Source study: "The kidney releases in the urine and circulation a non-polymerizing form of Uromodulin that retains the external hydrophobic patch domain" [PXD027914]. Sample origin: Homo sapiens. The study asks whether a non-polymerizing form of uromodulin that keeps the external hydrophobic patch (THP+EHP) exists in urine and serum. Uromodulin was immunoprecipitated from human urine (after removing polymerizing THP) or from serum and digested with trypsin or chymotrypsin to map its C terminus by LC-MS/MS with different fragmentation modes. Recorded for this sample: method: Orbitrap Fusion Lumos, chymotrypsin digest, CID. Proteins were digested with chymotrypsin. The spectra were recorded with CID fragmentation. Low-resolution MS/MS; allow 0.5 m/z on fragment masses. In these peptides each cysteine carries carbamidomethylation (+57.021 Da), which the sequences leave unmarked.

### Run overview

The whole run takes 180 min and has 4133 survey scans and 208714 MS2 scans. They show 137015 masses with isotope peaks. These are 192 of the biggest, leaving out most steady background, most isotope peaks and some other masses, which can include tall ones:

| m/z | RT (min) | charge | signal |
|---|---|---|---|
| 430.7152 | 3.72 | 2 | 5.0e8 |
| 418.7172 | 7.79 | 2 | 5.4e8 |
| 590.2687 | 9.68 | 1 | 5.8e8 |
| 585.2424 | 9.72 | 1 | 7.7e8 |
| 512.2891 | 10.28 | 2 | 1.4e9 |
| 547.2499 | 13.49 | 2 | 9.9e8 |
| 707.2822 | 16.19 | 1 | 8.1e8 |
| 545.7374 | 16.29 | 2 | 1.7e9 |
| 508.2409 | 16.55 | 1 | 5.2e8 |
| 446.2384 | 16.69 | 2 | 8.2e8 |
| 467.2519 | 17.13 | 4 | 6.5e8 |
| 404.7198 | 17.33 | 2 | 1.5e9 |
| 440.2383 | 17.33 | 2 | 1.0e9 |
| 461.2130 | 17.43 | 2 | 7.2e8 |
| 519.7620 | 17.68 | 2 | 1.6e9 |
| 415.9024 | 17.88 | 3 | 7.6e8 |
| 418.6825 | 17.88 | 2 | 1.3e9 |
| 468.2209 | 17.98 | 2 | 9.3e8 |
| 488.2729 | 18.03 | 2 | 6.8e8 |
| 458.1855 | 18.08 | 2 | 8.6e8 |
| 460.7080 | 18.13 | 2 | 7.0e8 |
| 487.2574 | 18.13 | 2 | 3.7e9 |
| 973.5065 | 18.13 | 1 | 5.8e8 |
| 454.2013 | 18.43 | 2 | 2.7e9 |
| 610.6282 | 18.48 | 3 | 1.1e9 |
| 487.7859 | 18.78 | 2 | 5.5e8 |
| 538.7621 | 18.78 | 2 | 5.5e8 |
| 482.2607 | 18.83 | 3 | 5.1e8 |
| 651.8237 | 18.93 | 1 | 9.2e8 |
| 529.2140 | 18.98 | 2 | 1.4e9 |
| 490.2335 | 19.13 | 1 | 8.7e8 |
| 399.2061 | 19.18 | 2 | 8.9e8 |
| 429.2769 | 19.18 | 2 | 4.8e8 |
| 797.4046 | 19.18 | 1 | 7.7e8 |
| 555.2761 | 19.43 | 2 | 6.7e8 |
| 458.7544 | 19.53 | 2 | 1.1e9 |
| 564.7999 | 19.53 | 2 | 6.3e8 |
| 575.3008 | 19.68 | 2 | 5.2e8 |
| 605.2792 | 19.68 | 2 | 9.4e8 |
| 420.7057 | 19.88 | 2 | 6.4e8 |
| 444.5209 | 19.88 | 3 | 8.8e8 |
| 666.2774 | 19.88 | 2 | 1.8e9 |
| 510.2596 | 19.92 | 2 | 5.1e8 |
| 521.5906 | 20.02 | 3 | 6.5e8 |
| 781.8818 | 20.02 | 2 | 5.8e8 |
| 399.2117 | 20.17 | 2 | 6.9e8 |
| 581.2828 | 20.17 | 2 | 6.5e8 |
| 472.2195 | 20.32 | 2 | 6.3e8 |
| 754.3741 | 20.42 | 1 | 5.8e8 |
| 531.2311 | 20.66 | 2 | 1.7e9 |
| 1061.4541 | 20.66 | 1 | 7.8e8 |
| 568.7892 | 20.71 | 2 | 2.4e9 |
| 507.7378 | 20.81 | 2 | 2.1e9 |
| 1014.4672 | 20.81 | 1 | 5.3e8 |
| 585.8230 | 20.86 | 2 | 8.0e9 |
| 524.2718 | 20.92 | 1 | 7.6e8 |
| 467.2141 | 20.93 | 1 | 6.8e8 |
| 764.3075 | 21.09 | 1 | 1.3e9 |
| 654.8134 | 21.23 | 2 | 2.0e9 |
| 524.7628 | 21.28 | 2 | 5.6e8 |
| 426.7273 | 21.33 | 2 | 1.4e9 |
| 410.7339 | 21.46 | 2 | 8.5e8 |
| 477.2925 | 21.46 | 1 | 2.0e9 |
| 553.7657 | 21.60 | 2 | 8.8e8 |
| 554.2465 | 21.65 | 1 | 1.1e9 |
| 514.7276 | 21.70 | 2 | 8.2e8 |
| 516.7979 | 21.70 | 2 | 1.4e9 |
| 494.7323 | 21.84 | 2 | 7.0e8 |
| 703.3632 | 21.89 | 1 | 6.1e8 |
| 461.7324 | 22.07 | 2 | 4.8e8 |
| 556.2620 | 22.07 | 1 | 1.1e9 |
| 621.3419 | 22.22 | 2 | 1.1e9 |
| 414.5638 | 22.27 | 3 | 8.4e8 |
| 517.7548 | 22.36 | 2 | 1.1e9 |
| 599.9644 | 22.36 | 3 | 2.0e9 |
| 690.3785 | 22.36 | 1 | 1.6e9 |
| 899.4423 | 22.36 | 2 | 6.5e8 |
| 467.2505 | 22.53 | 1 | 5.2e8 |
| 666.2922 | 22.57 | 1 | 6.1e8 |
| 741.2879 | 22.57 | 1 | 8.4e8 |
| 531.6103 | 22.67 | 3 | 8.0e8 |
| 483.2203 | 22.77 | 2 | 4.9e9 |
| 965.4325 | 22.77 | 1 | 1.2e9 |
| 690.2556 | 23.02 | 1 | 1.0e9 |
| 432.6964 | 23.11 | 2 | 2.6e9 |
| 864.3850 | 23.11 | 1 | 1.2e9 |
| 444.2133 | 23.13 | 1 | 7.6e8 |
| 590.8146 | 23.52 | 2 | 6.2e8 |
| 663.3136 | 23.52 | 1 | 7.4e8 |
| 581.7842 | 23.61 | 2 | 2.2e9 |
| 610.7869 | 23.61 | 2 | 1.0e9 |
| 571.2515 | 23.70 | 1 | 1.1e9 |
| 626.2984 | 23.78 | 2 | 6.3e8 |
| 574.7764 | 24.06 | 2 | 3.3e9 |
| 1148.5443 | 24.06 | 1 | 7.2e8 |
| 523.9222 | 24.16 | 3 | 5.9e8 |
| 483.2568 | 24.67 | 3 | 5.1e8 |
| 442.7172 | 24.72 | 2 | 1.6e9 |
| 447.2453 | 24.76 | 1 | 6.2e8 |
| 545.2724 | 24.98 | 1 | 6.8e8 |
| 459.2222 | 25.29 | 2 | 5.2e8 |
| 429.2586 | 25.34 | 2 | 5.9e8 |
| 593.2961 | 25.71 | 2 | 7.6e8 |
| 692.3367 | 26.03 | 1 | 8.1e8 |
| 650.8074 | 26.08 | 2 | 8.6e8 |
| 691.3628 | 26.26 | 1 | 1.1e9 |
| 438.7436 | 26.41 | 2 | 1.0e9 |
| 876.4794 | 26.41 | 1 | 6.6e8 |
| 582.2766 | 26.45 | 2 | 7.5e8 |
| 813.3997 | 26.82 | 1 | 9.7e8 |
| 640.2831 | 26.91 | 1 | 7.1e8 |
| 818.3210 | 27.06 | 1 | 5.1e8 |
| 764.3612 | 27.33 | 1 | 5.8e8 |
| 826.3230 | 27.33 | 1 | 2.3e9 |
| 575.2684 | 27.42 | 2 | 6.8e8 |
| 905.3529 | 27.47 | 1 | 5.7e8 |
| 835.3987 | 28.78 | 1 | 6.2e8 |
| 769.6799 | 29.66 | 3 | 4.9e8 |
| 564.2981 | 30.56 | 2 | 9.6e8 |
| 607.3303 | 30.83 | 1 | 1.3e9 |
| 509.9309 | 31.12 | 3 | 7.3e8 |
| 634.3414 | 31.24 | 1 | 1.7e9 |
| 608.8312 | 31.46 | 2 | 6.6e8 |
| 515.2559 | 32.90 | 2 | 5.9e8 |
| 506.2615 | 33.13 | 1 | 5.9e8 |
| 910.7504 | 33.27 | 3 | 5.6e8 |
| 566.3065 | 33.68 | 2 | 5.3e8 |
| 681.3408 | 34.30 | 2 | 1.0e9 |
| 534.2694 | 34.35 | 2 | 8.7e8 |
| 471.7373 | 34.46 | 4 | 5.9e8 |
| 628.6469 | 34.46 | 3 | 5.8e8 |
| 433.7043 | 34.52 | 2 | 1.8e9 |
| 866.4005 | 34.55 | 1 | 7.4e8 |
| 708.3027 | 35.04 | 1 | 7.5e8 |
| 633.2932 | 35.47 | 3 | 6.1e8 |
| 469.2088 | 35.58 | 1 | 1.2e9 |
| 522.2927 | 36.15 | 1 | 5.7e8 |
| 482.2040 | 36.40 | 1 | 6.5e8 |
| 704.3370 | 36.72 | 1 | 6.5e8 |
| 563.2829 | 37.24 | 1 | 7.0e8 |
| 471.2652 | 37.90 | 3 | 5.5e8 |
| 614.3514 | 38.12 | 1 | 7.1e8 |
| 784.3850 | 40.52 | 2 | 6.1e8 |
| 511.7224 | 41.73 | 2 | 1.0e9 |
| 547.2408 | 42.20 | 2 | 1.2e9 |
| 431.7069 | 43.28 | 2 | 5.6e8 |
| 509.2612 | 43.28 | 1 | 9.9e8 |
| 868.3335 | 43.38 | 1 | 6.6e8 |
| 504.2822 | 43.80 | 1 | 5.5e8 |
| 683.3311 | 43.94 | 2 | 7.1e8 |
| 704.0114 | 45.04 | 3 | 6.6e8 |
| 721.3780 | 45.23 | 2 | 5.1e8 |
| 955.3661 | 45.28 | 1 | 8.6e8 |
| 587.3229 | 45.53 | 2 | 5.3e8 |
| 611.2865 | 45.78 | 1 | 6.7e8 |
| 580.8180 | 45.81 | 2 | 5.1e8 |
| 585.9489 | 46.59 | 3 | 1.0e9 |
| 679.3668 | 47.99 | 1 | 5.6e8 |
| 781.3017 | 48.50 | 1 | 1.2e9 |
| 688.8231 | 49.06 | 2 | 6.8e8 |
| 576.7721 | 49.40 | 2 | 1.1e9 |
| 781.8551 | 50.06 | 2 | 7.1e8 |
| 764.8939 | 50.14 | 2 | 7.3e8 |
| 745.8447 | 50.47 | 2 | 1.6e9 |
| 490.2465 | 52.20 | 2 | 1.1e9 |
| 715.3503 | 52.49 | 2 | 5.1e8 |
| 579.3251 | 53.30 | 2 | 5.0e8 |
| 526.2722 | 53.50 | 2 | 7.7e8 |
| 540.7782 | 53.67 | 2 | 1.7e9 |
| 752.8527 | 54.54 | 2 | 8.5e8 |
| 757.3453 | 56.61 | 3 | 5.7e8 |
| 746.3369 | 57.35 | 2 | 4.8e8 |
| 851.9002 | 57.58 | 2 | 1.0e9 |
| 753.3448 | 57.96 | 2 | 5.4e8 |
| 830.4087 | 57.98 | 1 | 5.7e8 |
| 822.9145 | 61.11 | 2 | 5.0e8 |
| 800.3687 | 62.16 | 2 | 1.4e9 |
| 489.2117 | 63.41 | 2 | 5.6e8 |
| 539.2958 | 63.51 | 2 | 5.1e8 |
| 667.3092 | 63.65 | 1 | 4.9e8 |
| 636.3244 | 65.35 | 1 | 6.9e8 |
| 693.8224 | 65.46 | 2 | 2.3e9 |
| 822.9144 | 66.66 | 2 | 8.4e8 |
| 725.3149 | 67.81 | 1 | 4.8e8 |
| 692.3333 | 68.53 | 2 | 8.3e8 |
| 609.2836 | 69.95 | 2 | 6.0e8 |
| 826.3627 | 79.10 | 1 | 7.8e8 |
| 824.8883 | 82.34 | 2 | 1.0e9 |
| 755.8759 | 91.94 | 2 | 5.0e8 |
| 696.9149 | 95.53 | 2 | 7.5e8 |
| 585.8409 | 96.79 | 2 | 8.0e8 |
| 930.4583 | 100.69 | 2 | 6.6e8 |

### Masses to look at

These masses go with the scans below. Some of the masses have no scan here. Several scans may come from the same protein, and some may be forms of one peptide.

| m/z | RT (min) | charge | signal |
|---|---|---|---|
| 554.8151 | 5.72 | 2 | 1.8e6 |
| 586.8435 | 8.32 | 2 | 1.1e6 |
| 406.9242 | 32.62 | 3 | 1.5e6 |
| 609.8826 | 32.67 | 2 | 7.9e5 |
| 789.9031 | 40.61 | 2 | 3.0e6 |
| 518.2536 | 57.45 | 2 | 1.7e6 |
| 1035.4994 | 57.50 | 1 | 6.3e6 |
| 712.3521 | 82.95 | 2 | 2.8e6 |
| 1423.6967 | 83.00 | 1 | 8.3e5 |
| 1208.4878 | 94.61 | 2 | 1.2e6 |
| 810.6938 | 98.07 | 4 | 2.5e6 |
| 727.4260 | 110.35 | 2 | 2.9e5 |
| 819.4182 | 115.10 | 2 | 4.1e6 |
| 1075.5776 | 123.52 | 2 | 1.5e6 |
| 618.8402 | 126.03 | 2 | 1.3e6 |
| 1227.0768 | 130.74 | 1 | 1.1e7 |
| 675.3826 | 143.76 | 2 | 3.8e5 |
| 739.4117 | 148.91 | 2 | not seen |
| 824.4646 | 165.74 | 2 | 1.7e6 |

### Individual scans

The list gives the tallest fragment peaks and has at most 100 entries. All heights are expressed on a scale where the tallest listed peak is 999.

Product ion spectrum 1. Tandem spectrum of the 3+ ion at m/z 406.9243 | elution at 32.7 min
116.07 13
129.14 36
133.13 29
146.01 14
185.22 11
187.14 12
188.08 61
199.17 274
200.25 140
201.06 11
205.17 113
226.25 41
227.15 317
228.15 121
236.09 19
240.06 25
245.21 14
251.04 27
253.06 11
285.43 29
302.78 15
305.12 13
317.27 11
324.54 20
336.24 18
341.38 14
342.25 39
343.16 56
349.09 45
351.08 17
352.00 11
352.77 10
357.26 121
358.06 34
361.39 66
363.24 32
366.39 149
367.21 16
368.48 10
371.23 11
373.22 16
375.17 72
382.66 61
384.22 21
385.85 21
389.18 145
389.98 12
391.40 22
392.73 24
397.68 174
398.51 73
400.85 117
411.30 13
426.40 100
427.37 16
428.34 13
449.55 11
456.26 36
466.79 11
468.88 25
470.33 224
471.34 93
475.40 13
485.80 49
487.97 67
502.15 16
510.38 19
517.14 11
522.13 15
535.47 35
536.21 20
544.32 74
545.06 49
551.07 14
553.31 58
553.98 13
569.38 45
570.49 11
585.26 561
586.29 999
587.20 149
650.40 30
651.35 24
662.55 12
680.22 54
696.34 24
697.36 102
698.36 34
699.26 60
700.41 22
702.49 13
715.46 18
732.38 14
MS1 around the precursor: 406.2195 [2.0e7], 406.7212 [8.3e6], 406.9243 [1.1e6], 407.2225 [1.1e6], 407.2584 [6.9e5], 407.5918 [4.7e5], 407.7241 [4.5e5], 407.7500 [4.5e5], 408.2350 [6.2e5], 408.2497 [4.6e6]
Sequence: [Gln->pyro-Glu]-QQKPGKVPKLL (almost certain)
Source protein: Immunoglobulin kappa variable 1-27 (IGKV1-27, A0A075B6S5)
Ion assignments: 470.33 is y4, 569.38 is y5, 285.43 is y5 2+, 697.36 is y6, 426.40 is y8 2+, 240.06 is b2, 650.40 is b6, 375.17 is b7 2+, 487.97 is b9 2+, 544.32 is b10 2+, 227.15 is y2-H2O, 366.39 is b7-H2O 2+, 471.34 is y4 isotope, 570.49 is y5 isotope, 698.36 is y6 isotope

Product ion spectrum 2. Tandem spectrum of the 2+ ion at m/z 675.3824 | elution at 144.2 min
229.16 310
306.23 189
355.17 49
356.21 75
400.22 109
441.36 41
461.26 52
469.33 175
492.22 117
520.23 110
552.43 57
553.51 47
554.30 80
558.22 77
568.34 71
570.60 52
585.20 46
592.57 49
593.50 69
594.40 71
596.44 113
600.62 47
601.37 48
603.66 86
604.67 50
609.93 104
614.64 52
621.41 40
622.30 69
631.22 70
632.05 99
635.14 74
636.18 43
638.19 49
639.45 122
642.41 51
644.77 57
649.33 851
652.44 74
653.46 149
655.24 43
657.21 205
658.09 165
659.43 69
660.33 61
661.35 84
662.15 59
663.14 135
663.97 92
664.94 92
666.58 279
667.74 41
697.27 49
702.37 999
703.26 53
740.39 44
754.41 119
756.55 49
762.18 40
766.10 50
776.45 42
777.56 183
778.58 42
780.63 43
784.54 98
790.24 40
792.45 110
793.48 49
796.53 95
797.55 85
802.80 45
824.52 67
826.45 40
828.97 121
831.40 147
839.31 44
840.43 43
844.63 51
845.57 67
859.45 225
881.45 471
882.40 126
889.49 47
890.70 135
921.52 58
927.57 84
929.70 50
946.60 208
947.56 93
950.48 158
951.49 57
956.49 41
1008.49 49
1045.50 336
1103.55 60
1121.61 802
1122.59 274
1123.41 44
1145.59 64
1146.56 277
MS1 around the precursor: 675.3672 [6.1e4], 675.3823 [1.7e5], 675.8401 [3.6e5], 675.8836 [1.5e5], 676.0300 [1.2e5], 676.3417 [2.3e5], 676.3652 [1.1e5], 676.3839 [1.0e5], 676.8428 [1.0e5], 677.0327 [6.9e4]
Sequence: LLELPPEESLPL (almost certain)
Source protein: Putative hydrolase DDAH2 (DDAH2, O95865)
Ion assignments: 229.16 is y2, 558.22 is y5, 784.54 is y7, 881.45 is y8, 356.21 is b3, 469.33 is b4, 792.45 is b7, 921.52 is b8, 1008.49 is b9, 1121.61 is b10, 1103.55 is b10-H2O, 441.36 is a4, 666.58 is prec-H2O 2+, 793.48 is b7 isotope, 882.40 is y8 isotope, 1122.59 is b10 isotope

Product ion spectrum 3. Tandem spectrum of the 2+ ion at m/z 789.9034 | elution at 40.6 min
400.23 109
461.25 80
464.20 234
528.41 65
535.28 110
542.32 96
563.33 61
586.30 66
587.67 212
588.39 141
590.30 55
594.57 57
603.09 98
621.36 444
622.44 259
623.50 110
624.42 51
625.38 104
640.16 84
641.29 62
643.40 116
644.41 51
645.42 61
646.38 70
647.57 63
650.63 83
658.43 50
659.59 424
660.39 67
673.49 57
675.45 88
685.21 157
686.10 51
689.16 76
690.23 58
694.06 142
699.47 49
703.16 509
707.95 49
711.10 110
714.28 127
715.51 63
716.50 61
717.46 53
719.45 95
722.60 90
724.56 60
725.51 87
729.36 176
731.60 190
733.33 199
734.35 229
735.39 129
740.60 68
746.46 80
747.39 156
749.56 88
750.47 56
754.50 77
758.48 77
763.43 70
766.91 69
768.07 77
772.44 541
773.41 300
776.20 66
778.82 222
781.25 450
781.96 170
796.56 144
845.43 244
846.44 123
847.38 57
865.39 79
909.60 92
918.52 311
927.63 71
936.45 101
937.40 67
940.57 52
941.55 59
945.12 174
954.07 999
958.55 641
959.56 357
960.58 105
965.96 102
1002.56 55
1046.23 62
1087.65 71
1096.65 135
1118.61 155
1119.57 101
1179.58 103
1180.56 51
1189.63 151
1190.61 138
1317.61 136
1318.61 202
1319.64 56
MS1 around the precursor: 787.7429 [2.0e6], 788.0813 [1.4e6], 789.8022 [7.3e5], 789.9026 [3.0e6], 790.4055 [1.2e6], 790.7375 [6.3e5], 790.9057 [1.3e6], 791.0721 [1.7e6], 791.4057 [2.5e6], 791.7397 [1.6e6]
Sequence: GTKIKDAMICAGASGV (highly likely)
Ion assignments: 461.25 is y6, 621.36 is y7, 734.35 is y8, 865.39 is y9, 936.45 is y10, 1179.58 is y12, 590.30 is y12 2+, 711.10 is y14 2+, 400.23 is b4, 528.41 is b5, 643.40 is b6, 714.28 is b7, 845.43 is b8, 958.55 is b9, 1118.61 is b10, 1189.63 is b11, 1317.61 is b13, 659.59 is b13 2+, 703.16 is b14 2+, 625.38 is b6-H2O, 940.57 is b9-H2O, 941.55 is b9-NH3, 781.25 is prec-H2O 2+, 644.41 is b6 isotope, 735.39 is y8 isotope, 846.44 is b8 isotope, 937.40 is y10 isotope, 959.56 is b9 isotope, 1119.57 is b10 isotope, 1180.56 is y12 isotope, 1190.61 is b11 isotope

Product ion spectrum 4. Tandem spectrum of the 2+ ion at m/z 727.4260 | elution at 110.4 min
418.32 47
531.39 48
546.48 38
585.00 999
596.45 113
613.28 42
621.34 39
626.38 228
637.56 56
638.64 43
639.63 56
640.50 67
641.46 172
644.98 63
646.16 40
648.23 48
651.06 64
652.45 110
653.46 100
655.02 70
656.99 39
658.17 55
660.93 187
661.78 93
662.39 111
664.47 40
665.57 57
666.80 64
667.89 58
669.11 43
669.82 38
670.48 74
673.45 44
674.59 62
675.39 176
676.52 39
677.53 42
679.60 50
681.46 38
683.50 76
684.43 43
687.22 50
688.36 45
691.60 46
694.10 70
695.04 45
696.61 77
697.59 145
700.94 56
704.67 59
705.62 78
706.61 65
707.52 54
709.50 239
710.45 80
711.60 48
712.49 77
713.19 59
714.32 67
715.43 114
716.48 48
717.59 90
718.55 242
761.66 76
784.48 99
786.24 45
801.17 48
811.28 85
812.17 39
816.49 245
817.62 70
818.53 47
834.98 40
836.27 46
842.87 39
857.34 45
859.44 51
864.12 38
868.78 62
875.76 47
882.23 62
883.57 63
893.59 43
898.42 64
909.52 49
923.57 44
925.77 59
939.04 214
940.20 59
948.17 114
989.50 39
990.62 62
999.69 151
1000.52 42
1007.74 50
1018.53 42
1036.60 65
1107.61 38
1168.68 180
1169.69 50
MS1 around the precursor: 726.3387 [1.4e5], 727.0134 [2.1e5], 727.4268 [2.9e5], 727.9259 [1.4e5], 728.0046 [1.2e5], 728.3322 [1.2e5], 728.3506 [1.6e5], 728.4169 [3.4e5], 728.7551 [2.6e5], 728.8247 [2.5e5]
Sequence: ATIPGMVGPVIAKSL (almost certain)
Source protein: Sialin (SLC17A5, Q9NRA2)
Ion assignments: 418.32 is y4, 531.39 is y5, 784.48 is y8, 883.57 is y9, 1168.68 is y12, 585.00 is y12 2+, 641.46 is y13 2+, 670.48 is b7, 923.57 is b10, 1036.60 is b11, 1107.61 is b12, 652.45 is b7-H2O, 1018.53 is b11-H2O, 709.50 is y7-H2O or b8-H2O, 718.55 is prec-H2O 2+, 1169.69 is y12 isotope

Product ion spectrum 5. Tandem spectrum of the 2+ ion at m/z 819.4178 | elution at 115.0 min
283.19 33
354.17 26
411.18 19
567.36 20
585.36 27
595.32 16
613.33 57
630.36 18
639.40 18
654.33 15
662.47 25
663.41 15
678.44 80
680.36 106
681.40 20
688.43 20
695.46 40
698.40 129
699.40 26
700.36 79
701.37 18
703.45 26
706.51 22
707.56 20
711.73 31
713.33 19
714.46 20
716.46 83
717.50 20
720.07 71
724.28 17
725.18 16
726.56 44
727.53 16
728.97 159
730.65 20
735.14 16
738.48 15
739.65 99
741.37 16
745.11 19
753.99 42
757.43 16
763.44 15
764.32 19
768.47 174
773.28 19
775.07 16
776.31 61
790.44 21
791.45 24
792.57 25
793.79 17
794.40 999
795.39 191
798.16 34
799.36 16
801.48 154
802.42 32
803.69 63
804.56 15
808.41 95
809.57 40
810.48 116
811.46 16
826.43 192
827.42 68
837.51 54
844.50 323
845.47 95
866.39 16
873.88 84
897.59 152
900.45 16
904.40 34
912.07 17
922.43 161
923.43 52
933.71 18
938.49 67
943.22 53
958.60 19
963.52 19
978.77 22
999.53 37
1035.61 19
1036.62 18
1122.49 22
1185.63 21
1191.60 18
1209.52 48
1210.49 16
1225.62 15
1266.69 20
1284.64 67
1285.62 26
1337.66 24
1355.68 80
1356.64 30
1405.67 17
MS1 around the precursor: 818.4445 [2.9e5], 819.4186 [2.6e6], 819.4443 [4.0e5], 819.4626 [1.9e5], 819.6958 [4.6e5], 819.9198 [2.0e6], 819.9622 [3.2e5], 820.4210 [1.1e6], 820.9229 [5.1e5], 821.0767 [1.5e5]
Sequence: TLTISSLQPEDVATY (almost certain)
Source protein: Immunoglobulin kappa variable 1-27 (IGKV1-27, A0A075B6S5) (or a close relative)
Ion assignments: 283.19 is y2, 354.17 is y3, 794.40 is y7, 922.43 is y8, 1122.49 is y10, 1209.52 is y11, 716.46 is b7, 844.50 is b8, 1185.63 is b11, 1284.64 is b12, 1355.68 is b13, 776.31 is y7-H2O, 904.40 is y8-H2O, 585.36 is b6-H2O, 698.40 is b7-H2O, 826.43 is b8-H2O, 1266.69 is b12-H2O, 1337.66 is b13-H2O, 688.43 is a7, 810.48 is prec-H2O 2+, 699.40 is b7-H2O isotope, 717.50 is b7 isotope, 795.39 is y7 isotope, 845.47 is b8 isotope, 923.43 is y8 isotope, 1210.49 is y11 isotope, 1285.62 is b12 isotope, 1356.64 is b13 isotope

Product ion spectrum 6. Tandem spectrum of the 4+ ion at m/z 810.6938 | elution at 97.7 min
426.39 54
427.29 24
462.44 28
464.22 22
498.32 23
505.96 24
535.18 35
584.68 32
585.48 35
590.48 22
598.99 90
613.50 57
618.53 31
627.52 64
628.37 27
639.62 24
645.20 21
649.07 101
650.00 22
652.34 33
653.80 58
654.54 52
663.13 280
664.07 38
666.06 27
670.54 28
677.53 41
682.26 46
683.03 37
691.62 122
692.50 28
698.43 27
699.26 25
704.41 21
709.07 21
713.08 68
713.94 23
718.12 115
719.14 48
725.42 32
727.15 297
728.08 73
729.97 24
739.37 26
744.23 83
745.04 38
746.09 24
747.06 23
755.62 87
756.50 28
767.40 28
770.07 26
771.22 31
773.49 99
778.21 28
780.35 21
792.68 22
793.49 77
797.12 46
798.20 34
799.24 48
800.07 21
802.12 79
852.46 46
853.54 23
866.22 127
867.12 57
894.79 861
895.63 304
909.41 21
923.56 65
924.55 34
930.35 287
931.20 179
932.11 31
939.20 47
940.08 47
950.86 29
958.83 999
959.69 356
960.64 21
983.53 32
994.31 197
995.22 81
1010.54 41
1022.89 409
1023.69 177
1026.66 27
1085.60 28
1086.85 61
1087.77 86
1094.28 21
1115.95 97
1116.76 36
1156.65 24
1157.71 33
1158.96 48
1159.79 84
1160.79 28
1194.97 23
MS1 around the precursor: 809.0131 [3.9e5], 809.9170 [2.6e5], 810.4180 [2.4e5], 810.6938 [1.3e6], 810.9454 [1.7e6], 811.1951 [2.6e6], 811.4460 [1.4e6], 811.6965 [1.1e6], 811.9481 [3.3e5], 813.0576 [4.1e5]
Sequence: IRGVPESLASGEGAGAGLPALDLAKAQREHGVL (almost certain)
Source protein: Putative hydrolase DDAH2 (DDAH2, O95865)
Ion assignments: 909.41 is y8, 866.22 is y16 2+, 894.79 is y17 2+, 930.35 is y18 2+, 958.83 is y19 2+, 994.31 is y20 2+, 1022.89 is y21 2+, 1115.95 is y23 2+, 744.23 is y23 3+, 773.49 is y24 3+, 426.39 is b4, 652.34 is b6, 739.37 is b7, 852.46 is b8, 923.56 is b9, 1010.54 is b10, 598.99 is b12 2+, 691.62 is b15 2+, 727.15 is b16 2+, 755.62 is b17 2+, 718.12 is b16-H2O 2+, 663.13 is b14 2+ or y20 3+, 853.54 is b8 isotope, 924.55 is b9 isotope

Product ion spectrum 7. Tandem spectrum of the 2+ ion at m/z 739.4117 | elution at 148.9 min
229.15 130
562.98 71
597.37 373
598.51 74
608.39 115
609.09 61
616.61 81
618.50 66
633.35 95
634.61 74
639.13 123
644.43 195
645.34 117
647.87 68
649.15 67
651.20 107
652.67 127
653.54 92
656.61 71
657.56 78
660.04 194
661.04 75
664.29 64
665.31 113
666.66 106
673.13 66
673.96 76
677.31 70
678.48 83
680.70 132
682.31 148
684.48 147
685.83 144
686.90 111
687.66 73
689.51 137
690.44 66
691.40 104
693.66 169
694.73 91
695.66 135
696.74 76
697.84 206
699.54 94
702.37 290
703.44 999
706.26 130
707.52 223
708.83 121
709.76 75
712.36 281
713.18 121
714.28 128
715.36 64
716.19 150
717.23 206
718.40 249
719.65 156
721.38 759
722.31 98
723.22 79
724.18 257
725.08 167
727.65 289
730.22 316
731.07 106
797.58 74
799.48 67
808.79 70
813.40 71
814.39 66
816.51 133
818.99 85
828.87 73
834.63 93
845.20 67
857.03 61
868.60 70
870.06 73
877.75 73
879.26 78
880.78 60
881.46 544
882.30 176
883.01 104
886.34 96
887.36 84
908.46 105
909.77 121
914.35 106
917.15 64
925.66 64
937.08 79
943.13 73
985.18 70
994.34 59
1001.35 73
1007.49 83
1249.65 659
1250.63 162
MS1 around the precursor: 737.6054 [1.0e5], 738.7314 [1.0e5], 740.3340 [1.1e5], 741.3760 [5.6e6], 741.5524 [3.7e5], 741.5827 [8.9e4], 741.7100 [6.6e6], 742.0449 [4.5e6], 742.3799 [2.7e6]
Sequence: QLLELPPEESLPL (less likely)
Source protein: Putative hydrolase DDAH2 (DDAH2, O95865), if the peptide is right
Ion assignments: 229.15 is y2, 881.46 is y8, 597.37 is b5, 1249.65 is b11, 677.31 is b6-NH3, 730.22 is prec-H2O 2+, 598.51 is b5 isotope, 882.30 is y8 isotope, 1250.63 is b11 isotope

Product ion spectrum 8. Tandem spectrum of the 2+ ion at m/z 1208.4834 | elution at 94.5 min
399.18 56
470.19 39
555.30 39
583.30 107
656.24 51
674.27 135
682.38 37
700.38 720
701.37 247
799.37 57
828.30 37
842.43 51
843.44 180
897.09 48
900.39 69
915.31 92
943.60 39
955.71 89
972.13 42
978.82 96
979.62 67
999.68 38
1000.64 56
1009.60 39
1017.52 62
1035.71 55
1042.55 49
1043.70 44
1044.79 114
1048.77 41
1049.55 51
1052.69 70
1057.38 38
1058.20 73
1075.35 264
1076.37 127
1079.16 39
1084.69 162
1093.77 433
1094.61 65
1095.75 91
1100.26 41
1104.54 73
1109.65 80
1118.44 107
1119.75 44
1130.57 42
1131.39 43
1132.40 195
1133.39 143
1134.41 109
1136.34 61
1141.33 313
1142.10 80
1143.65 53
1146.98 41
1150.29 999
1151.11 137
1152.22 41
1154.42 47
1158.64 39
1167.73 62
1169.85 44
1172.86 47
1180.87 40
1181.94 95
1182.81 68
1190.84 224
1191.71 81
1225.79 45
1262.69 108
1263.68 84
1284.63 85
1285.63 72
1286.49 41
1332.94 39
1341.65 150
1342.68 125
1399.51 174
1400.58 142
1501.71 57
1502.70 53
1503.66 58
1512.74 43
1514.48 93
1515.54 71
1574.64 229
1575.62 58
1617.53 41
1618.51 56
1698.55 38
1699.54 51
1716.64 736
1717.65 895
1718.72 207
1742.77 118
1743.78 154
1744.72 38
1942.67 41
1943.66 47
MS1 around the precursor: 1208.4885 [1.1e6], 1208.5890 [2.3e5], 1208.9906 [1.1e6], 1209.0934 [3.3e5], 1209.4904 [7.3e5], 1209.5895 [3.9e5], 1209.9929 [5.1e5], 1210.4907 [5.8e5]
Sequence: no reliable match

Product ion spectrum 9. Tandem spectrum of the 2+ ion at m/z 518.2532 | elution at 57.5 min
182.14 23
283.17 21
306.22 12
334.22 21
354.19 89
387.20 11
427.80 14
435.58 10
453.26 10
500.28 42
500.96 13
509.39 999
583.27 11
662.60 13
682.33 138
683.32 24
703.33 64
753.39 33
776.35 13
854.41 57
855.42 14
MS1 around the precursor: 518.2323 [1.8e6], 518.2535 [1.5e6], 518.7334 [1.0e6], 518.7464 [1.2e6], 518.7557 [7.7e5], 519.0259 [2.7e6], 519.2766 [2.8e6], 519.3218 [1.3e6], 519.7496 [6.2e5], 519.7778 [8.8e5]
Relative to scan 5, the neutral mass is about 602.33 Da lighter. Shared peaks include scan 5's y2 and y3. Shifted by that mass: scan 5's b11 to 583.27 (b5 here), b12 to 682.33 (b6 here), b13 to 753.39 (b7 here).
Sequence: LQPEDVATY (almost certain)
Source protein: Immunoglobulin kappa variable 1-27 (IGKV1-27, A0A075B6S5) (or a close relative)
Ion assignments: 182.14 is y1, 283.17 is y2, 354.19 is y3, 583.27 is b5, 682.33 is b6, 753.39 is b7, 854.41 is b8, 776.35 is y7-H2O, 509.39 is prec-H2O 2+, 683.32 is b6 isotope, 855.42 is b8 isotope

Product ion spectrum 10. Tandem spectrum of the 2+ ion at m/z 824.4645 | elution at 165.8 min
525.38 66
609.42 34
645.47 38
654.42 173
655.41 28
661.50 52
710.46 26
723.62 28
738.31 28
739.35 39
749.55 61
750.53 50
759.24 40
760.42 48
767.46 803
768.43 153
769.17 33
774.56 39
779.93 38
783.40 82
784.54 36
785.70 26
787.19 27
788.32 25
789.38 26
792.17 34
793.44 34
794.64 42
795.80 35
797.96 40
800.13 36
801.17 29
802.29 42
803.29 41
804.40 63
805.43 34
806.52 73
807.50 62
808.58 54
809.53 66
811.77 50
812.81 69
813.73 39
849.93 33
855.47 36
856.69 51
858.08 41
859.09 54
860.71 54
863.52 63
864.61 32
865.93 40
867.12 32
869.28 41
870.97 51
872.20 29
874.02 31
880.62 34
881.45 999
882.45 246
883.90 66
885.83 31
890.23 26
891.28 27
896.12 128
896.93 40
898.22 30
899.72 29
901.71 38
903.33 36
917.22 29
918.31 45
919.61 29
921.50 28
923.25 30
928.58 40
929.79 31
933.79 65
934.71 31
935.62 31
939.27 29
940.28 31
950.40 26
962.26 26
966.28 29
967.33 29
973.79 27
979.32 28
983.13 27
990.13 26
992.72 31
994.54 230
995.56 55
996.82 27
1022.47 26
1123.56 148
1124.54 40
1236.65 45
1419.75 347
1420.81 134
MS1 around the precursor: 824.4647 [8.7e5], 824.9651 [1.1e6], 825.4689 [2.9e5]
Compared with scan 2, this peptide measures about 298.16 Da heavier. Recurring here: that scan's y8. Shifted by that mass: scan 2's b3 to 654.42 (b6 here), b4 to 767.46 (b7 here), b10 to 1419.75 (b13 here).
Sequence: GLQLLELPPEESLPL (highly likely)
Source protein: Putative hydrolase DDAH2 (DDAH2, O95865)
Ion assignments: 881.45 is y8, 994.54 is y9, 1123.56 is y10, 1236.65 is y11, 525.38 is b5, 654.42 is b6, 767.46 is b7, 1419.75 is b13, 655.41 is b6 isotope, 768.43 is b7 isotope, 882.45 is y8 isotope, 995.56 is y9 isotope, 1124.54 is y10 isotope, 1420.81 is b13 isotope

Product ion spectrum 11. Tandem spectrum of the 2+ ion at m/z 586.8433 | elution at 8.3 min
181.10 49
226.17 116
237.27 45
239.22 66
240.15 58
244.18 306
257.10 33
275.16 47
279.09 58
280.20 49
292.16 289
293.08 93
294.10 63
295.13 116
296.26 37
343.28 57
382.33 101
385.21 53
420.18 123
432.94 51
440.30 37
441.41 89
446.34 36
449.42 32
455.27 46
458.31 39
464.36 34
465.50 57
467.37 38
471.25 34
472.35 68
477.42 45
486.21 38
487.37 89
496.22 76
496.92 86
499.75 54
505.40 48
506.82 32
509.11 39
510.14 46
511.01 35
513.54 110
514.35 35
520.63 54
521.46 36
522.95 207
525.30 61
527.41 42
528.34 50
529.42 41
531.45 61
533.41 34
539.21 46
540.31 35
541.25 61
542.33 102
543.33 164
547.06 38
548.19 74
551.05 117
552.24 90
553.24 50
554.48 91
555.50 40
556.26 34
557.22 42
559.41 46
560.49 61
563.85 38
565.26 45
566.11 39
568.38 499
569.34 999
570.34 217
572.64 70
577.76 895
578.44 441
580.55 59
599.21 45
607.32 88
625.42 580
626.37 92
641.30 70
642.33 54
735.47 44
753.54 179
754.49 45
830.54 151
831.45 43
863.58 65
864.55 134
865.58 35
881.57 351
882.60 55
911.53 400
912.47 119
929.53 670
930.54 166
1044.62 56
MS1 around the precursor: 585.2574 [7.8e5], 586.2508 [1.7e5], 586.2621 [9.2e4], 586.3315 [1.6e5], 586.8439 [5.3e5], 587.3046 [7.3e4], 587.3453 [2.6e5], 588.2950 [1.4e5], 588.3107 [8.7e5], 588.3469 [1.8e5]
Sequence: YQQKPGKVPK (almost certain)
Source protein: Immunoglobulin kappa variable 1-27 (IGKV1-27, A0A075B6S5)
Ion assignments: 244.18 is y2, 343.28 is y3, 471.25 is y4, 528.34 is y5, 625.42 is y6, 753.54 is y7, 881.57 is y8, 441.41 is y8 2+, 292.16 is b2, 420.18 is b3, 830.54 is b7, 929.53 is b8, 226.17 is y2-H2O, 864.55 is y8-NH3, 275.16 is b2-NH3, 911.53 is b8-H2O, 577.76 is prec-H2O 2+, 626.37 is y6 isotope, 754.49 is y7 isotope, 831.45 is b7 isotope, 865.58 is y8-NH3 isotope, 882.60 is y8 isotope, 930.54 is b8 isotope

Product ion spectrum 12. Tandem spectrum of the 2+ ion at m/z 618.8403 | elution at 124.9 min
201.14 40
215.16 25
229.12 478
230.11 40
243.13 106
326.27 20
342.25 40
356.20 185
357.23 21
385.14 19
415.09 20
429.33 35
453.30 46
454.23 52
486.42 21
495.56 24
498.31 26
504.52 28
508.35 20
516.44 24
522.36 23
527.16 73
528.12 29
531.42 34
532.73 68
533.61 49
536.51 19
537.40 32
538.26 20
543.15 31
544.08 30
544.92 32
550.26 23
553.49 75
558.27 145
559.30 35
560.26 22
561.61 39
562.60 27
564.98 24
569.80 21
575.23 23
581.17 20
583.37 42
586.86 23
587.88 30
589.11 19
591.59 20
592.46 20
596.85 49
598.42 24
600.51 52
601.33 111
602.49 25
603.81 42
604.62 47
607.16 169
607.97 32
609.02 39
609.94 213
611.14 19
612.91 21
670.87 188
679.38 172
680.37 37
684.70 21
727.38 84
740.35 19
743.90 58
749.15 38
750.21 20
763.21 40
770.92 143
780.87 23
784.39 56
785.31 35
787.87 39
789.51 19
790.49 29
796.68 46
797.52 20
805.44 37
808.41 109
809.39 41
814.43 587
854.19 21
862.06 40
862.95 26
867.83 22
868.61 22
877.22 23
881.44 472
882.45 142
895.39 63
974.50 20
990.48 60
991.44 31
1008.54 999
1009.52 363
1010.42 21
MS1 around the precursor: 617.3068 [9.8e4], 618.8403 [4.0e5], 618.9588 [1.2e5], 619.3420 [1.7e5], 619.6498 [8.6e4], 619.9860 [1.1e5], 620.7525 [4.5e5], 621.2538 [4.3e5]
Relative to scan 2, this peptide measures about 113.08 Da lighter. The peaks in common include that scan's y2, y5, y7 and y8. Moved by the same mass: scan 2's b3 to 243.13 (b2 here), b4 to 356.20 (b3 here), b7 to 679.38 (b6 here), b8 to 808.41 (b7 here), b9 to 895.39 (b8 here).
Sequence: LELPPEESLPL (almost certain)
Source protein: Putative hydrolase DDAH2 (DDAH2, O95865)
Ion assignments: 229.12 is y2, 342.25 is y3, 429.33 is y4, 558.27 is y5, 784.39 is y7, 881.44 is y8, 243.13 is b2, 356.20 is b3, 453.30 is b4, 550.26 is b5, 679.38 is b6, 808.41 is b7, 895.39 is b8, 1008.54 is b9, 990.48 is b9-H2O, 215.16 is a2, 609.94 is prec-H2O 2+, 357.23 is b3 isotope, 559.30 is y5 isotope, 680.37 is b6 isotope, 785.31 is y7 isotope, 809.39 is b7 isotope, 882.45 is y8 isotope, 991.44 is b9-H2O isotope, 1009.52 is b9 isotope

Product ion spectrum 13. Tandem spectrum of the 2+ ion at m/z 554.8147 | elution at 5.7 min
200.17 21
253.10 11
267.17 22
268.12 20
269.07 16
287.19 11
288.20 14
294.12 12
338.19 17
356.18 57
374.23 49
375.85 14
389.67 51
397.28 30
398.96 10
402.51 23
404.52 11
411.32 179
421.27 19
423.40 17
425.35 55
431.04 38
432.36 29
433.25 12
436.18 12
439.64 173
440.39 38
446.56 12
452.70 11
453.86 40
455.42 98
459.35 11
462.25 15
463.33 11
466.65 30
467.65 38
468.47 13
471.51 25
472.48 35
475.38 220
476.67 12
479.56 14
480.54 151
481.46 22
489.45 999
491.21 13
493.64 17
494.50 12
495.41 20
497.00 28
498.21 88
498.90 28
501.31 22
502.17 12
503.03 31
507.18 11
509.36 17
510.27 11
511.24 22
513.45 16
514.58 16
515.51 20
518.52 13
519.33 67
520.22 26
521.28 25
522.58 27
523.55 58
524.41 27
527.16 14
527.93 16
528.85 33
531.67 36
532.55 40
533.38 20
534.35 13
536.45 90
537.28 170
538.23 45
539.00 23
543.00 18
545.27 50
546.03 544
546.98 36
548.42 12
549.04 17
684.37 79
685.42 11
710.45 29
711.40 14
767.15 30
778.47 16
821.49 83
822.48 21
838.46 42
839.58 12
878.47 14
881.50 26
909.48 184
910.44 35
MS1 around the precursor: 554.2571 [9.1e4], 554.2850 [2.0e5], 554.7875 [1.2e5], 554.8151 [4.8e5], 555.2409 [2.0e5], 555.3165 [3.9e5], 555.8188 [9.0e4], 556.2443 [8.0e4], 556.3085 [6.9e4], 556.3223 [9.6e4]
Sequence: AKAQREHGVL (almost certain)
Source protein: Putative hydrolase DDAH2 (DDAH2, O95865)
Ion assignments: 425.35 is y4, 710.45 is y6, 838.46 is y7, 909.48 is y8, 455.42 is y8 2+, 519.33 is y9 2+, 200.17 is b2, 684.37 is b6, 821.49 is b7, 439.64 is b8 2+, 489.45 is b9 2+, 537.28 is b5-H2O, 546.03 is prec-H2O 2+, 685.42 is b6 isotope, 711.40 is y6 isotope, 822.48 is b7 isotope, 839.58 is y7 isotope, 910.44 is y8 isotope

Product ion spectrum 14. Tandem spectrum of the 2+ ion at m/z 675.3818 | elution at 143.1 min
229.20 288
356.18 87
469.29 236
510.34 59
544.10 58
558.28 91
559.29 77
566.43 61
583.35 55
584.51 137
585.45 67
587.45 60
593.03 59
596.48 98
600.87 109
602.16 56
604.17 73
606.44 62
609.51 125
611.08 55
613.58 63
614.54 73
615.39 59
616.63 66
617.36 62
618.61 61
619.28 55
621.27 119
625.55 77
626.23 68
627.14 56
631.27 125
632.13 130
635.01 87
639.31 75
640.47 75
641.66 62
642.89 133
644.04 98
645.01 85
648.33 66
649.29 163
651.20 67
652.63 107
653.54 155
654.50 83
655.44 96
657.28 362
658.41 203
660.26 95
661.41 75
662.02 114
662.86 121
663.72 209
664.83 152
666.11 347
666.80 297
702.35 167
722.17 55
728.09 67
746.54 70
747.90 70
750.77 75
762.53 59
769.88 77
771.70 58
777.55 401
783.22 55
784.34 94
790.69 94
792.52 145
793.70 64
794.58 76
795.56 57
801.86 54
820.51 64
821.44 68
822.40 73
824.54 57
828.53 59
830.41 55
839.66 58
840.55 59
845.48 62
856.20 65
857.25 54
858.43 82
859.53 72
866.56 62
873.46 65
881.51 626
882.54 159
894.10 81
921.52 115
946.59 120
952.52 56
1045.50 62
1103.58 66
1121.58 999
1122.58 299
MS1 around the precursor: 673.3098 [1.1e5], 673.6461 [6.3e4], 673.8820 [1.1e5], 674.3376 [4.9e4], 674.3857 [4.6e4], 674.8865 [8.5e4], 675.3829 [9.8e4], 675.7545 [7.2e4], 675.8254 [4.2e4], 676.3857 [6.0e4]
The same precursor as scan 2. The peaks in common include scan 2's b4, b7, b8, b10, y2, y5, y7 and y8.
Sequence: LLELPPEESLPL (almost certain)
Source protein: Putative hydrolase DDAH2 (DDAH2, O95865)
Ion assignments: 229.20 is y2, 558.28 is y5, 784.34 is y7, 881.51 is y8, 356.18 is b3, 469.29 is b4, 566.43 is b5, 792.52 is b7, 921.52 is b8, 1121.58 is b10, 1103.58 is b10-H2O, 666.11 is prec-H2O 2+, 793.70 is b7 isotope, 882.54 is y8 isotope, 1122.58 is b10 isotope

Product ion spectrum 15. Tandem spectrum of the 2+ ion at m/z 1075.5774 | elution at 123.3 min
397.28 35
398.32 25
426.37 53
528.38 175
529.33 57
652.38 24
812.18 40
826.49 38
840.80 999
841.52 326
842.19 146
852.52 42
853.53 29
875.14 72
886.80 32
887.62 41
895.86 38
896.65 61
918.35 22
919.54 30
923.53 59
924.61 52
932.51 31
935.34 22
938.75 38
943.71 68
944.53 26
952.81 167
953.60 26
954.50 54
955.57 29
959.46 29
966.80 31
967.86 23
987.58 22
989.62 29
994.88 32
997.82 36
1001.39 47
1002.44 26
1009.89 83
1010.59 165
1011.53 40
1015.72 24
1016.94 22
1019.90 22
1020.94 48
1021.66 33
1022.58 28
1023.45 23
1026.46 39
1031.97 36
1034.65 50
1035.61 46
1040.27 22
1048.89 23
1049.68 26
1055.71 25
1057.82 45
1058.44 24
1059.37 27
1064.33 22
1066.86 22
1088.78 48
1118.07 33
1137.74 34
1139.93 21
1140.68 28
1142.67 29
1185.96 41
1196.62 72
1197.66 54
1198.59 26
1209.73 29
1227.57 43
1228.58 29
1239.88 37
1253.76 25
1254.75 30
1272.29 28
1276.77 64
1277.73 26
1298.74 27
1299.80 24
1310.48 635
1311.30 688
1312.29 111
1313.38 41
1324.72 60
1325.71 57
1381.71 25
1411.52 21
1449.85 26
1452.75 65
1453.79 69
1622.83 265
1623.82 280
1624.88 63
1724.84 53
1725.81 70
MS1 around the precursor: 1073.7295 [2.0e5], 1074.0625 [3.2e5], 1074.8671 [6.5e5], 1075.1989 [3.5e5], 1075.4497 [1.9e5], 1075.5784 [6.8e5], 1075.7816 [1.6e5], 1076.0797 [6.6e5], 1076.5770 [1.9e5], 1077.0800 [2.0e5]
Relative to scan 6, this peptide measures about 1089.61 Da lighter. Recurring here: scan 6's b4, b6, b8, b9 and b10.
Sequence: IRGVPESLASGEGAGAGLPALDL (almost certain)
Source protein: Putative hydrolase DDAH2 (DDAH2, O95865)
Ion assignments: 528.38 is y5, 826.49 is y9, 954.50 is y11, 1140.68 is y13, 1227.57 is y14, 1298.74 is y15, 1724.84 is y19, 426.37 is b4, 652.38 is b6, 852.52 is b8, 923.53 is b9, 1010.59 is b10, 1196.62 is b12, 1253.76 is b13, 1324.72 is b14, 1381.71 is b15, 1452.75 is b16, 1622.83 is b18, 952.81 is b21 2+, 1009.89 is b22 2+ or y22-H2O 2+, 529.33 is y5 isotope, 853.53 is b8 isotope, 955.57 is y11 isotope, 1011.53 is b10 isotope, 1197.66 is b12 isotope, 1228.58 is y14 isotope, 1299.80 is y15 isotope, 1325.71 is b14 isotope, 1453.79 is b16 isotope, 1623.82 is b18 isotope, 1725.81 is y19 isotope

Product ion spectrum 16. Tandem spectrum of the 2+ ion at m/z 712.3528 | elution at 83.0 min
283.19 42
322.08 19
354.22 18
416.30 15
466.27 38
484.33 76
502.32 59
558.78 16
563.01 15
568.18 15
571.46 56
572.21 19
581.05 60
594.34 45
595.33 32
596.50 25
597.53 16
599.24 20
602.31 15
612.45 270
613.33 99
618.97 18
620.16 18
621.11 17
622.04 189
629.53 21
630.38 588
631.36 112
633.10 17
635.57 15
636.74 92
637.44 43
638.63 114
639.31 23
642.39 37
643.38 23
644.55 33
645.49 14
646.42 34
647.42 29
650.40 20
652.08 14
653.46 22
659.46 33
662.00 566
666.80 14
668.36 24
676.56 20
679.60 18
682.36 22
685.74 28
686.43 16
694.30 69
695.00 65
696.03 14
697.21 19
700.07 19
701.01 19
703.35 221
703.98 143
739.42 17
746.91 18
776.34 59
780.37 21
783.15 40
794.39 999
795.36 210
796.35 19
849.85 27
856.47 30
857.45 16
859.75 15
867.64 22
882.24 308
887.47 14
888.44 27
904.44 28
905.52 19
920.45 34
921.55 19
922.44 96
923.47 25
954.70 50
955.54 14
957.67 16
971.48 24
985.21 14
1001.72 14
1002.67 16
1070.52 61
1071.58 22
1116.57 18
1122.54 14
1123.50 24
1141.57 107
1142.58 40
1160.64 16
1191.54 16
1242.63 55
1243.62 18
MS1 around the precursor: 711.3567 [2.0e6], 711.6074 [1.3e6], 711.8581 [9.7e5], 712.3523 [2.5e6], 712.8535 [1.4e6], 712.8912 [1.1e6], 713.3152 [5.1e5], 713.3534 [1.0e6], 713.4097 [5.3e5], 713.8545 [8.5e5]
Against scan 5, the neutral mass is about 214.13 Da lighter. The peaks in common include that scan's y2, y7 and y8. Shifted by that mass: scan 5's b7 to 502.32 (b5 here), b8 to 630.38 (b6 here), b11 to 971.48 (b9 here), b12 to 1070.52 (b10 here), b13 to 1141.57 (b11 here).
Sequence: TISSLQPEDVATY (almost certain)
Source protein: Immunoglobulin kappa variable 1-27 (IGKV1-27, A0A075B6S5) (or a close relative)
Ion assignments: 283.19 is y2, 794.39 is y7, 922.44 is y8, 502.32 is b5, 630.38 is b6, 856.47 is b8, 971.48 is b9, 1070.52 is b10, 1141.57 is b11, 1242.63 is b12, 776.34 is y7-H2O, 904.44 is y8-H2O, 484.33 is b5-H2O, 612.45 is b6-H2O, 1123.50 is b11-H2O, 703.35 is prec-H2O 2+, 631.36 is b6 isotope, 795.36 is y7 isotope, 857.45 is b8 isotope, 905.52 is y8-H2O isotope, 923.47 is y8 isotope, 1071.58 is b10 isotope, 1142.58 is b11 isotope, 1243.62 is b12 isotope

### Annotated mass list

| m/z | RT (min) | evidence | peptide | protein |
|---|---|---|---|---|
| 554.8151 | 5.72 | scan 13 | AKAQREHGVL | DDAH2 |
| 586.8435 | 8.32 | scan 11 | YQQKPGKVPK | IGKV1-27 |
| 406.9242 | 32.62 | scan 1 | [Gln->pyro-Glu]-QQKPGKVPKLL | IGKV1-27 |
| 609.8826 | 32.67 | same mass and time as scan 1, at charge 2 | [Gln->pyro-Glu]-QQKPGKVPKLL | IGKV1-27 |
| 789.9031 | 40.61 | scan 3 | GTKIKDAMICAGASGV | - |
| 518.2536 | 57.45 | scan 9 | LQPEDVATY | IGKV1-27 (or a close relative) |
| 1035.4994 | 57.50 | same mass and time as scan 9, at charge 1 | LQPEDVATY | IGKV1-27 (or a close relative) |
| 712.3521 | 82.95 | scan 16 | TISSLQPEDVATY | IGKV1-27 (or a close relative) |
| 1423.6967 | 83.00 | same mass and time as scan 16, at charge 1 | TISSLQPEDVATY | IGKV1-27 (or a close relative) |
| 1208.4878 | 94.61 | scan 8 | unassigned | - |
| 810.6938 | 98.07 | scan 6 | IRGVPESLASGEGAGAGLPALDLAKAQREHGVL | DDAH2 |
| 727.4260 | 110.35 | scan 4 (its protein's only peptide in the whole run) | ATIPGMVGPVIAKSL | SLC17A5 (rests on one peptide) |
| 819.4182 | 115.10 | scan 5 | TLTISSLQPEDVATY | IGKV1-27 (or a close relative) |
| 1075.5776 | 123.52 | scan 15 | IRGVPESLASGEGAGAGLPALDL | DDAH2 |
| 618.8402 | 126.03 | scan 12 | LELPPEESLPL | DDAH2 |
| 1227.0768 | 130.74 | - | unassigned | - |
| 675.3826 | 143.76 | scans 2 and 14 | LLELPPEESLPL | DDAH2 |
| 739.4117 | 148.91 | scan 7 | QLLELPPEESLPL (only a guess) | DDAH2, if the peptide is right |
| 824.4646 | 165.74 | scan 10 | GLQLLELPPEESLPL | DDAH2 |

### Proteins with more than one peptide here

- Scans 1, 5, 9, 11 and 16: 5 peptides of Immunoglobulin kappa variable 1-27 (IGKV1-27, A0A075B6S5). These scans cover residues 58-69 and 94-108 of its 117 residues. 3 of the peptides could also come from a close relative.
- Scans 2, 6, 10, 12, 13, 14 and 15: 6 peptides of Putative hydrolase DDAH2 (DDAH2, O95865). These scans cover residues 16-48 and 57-71 of its 285 residues. Scan 7 may belong here too.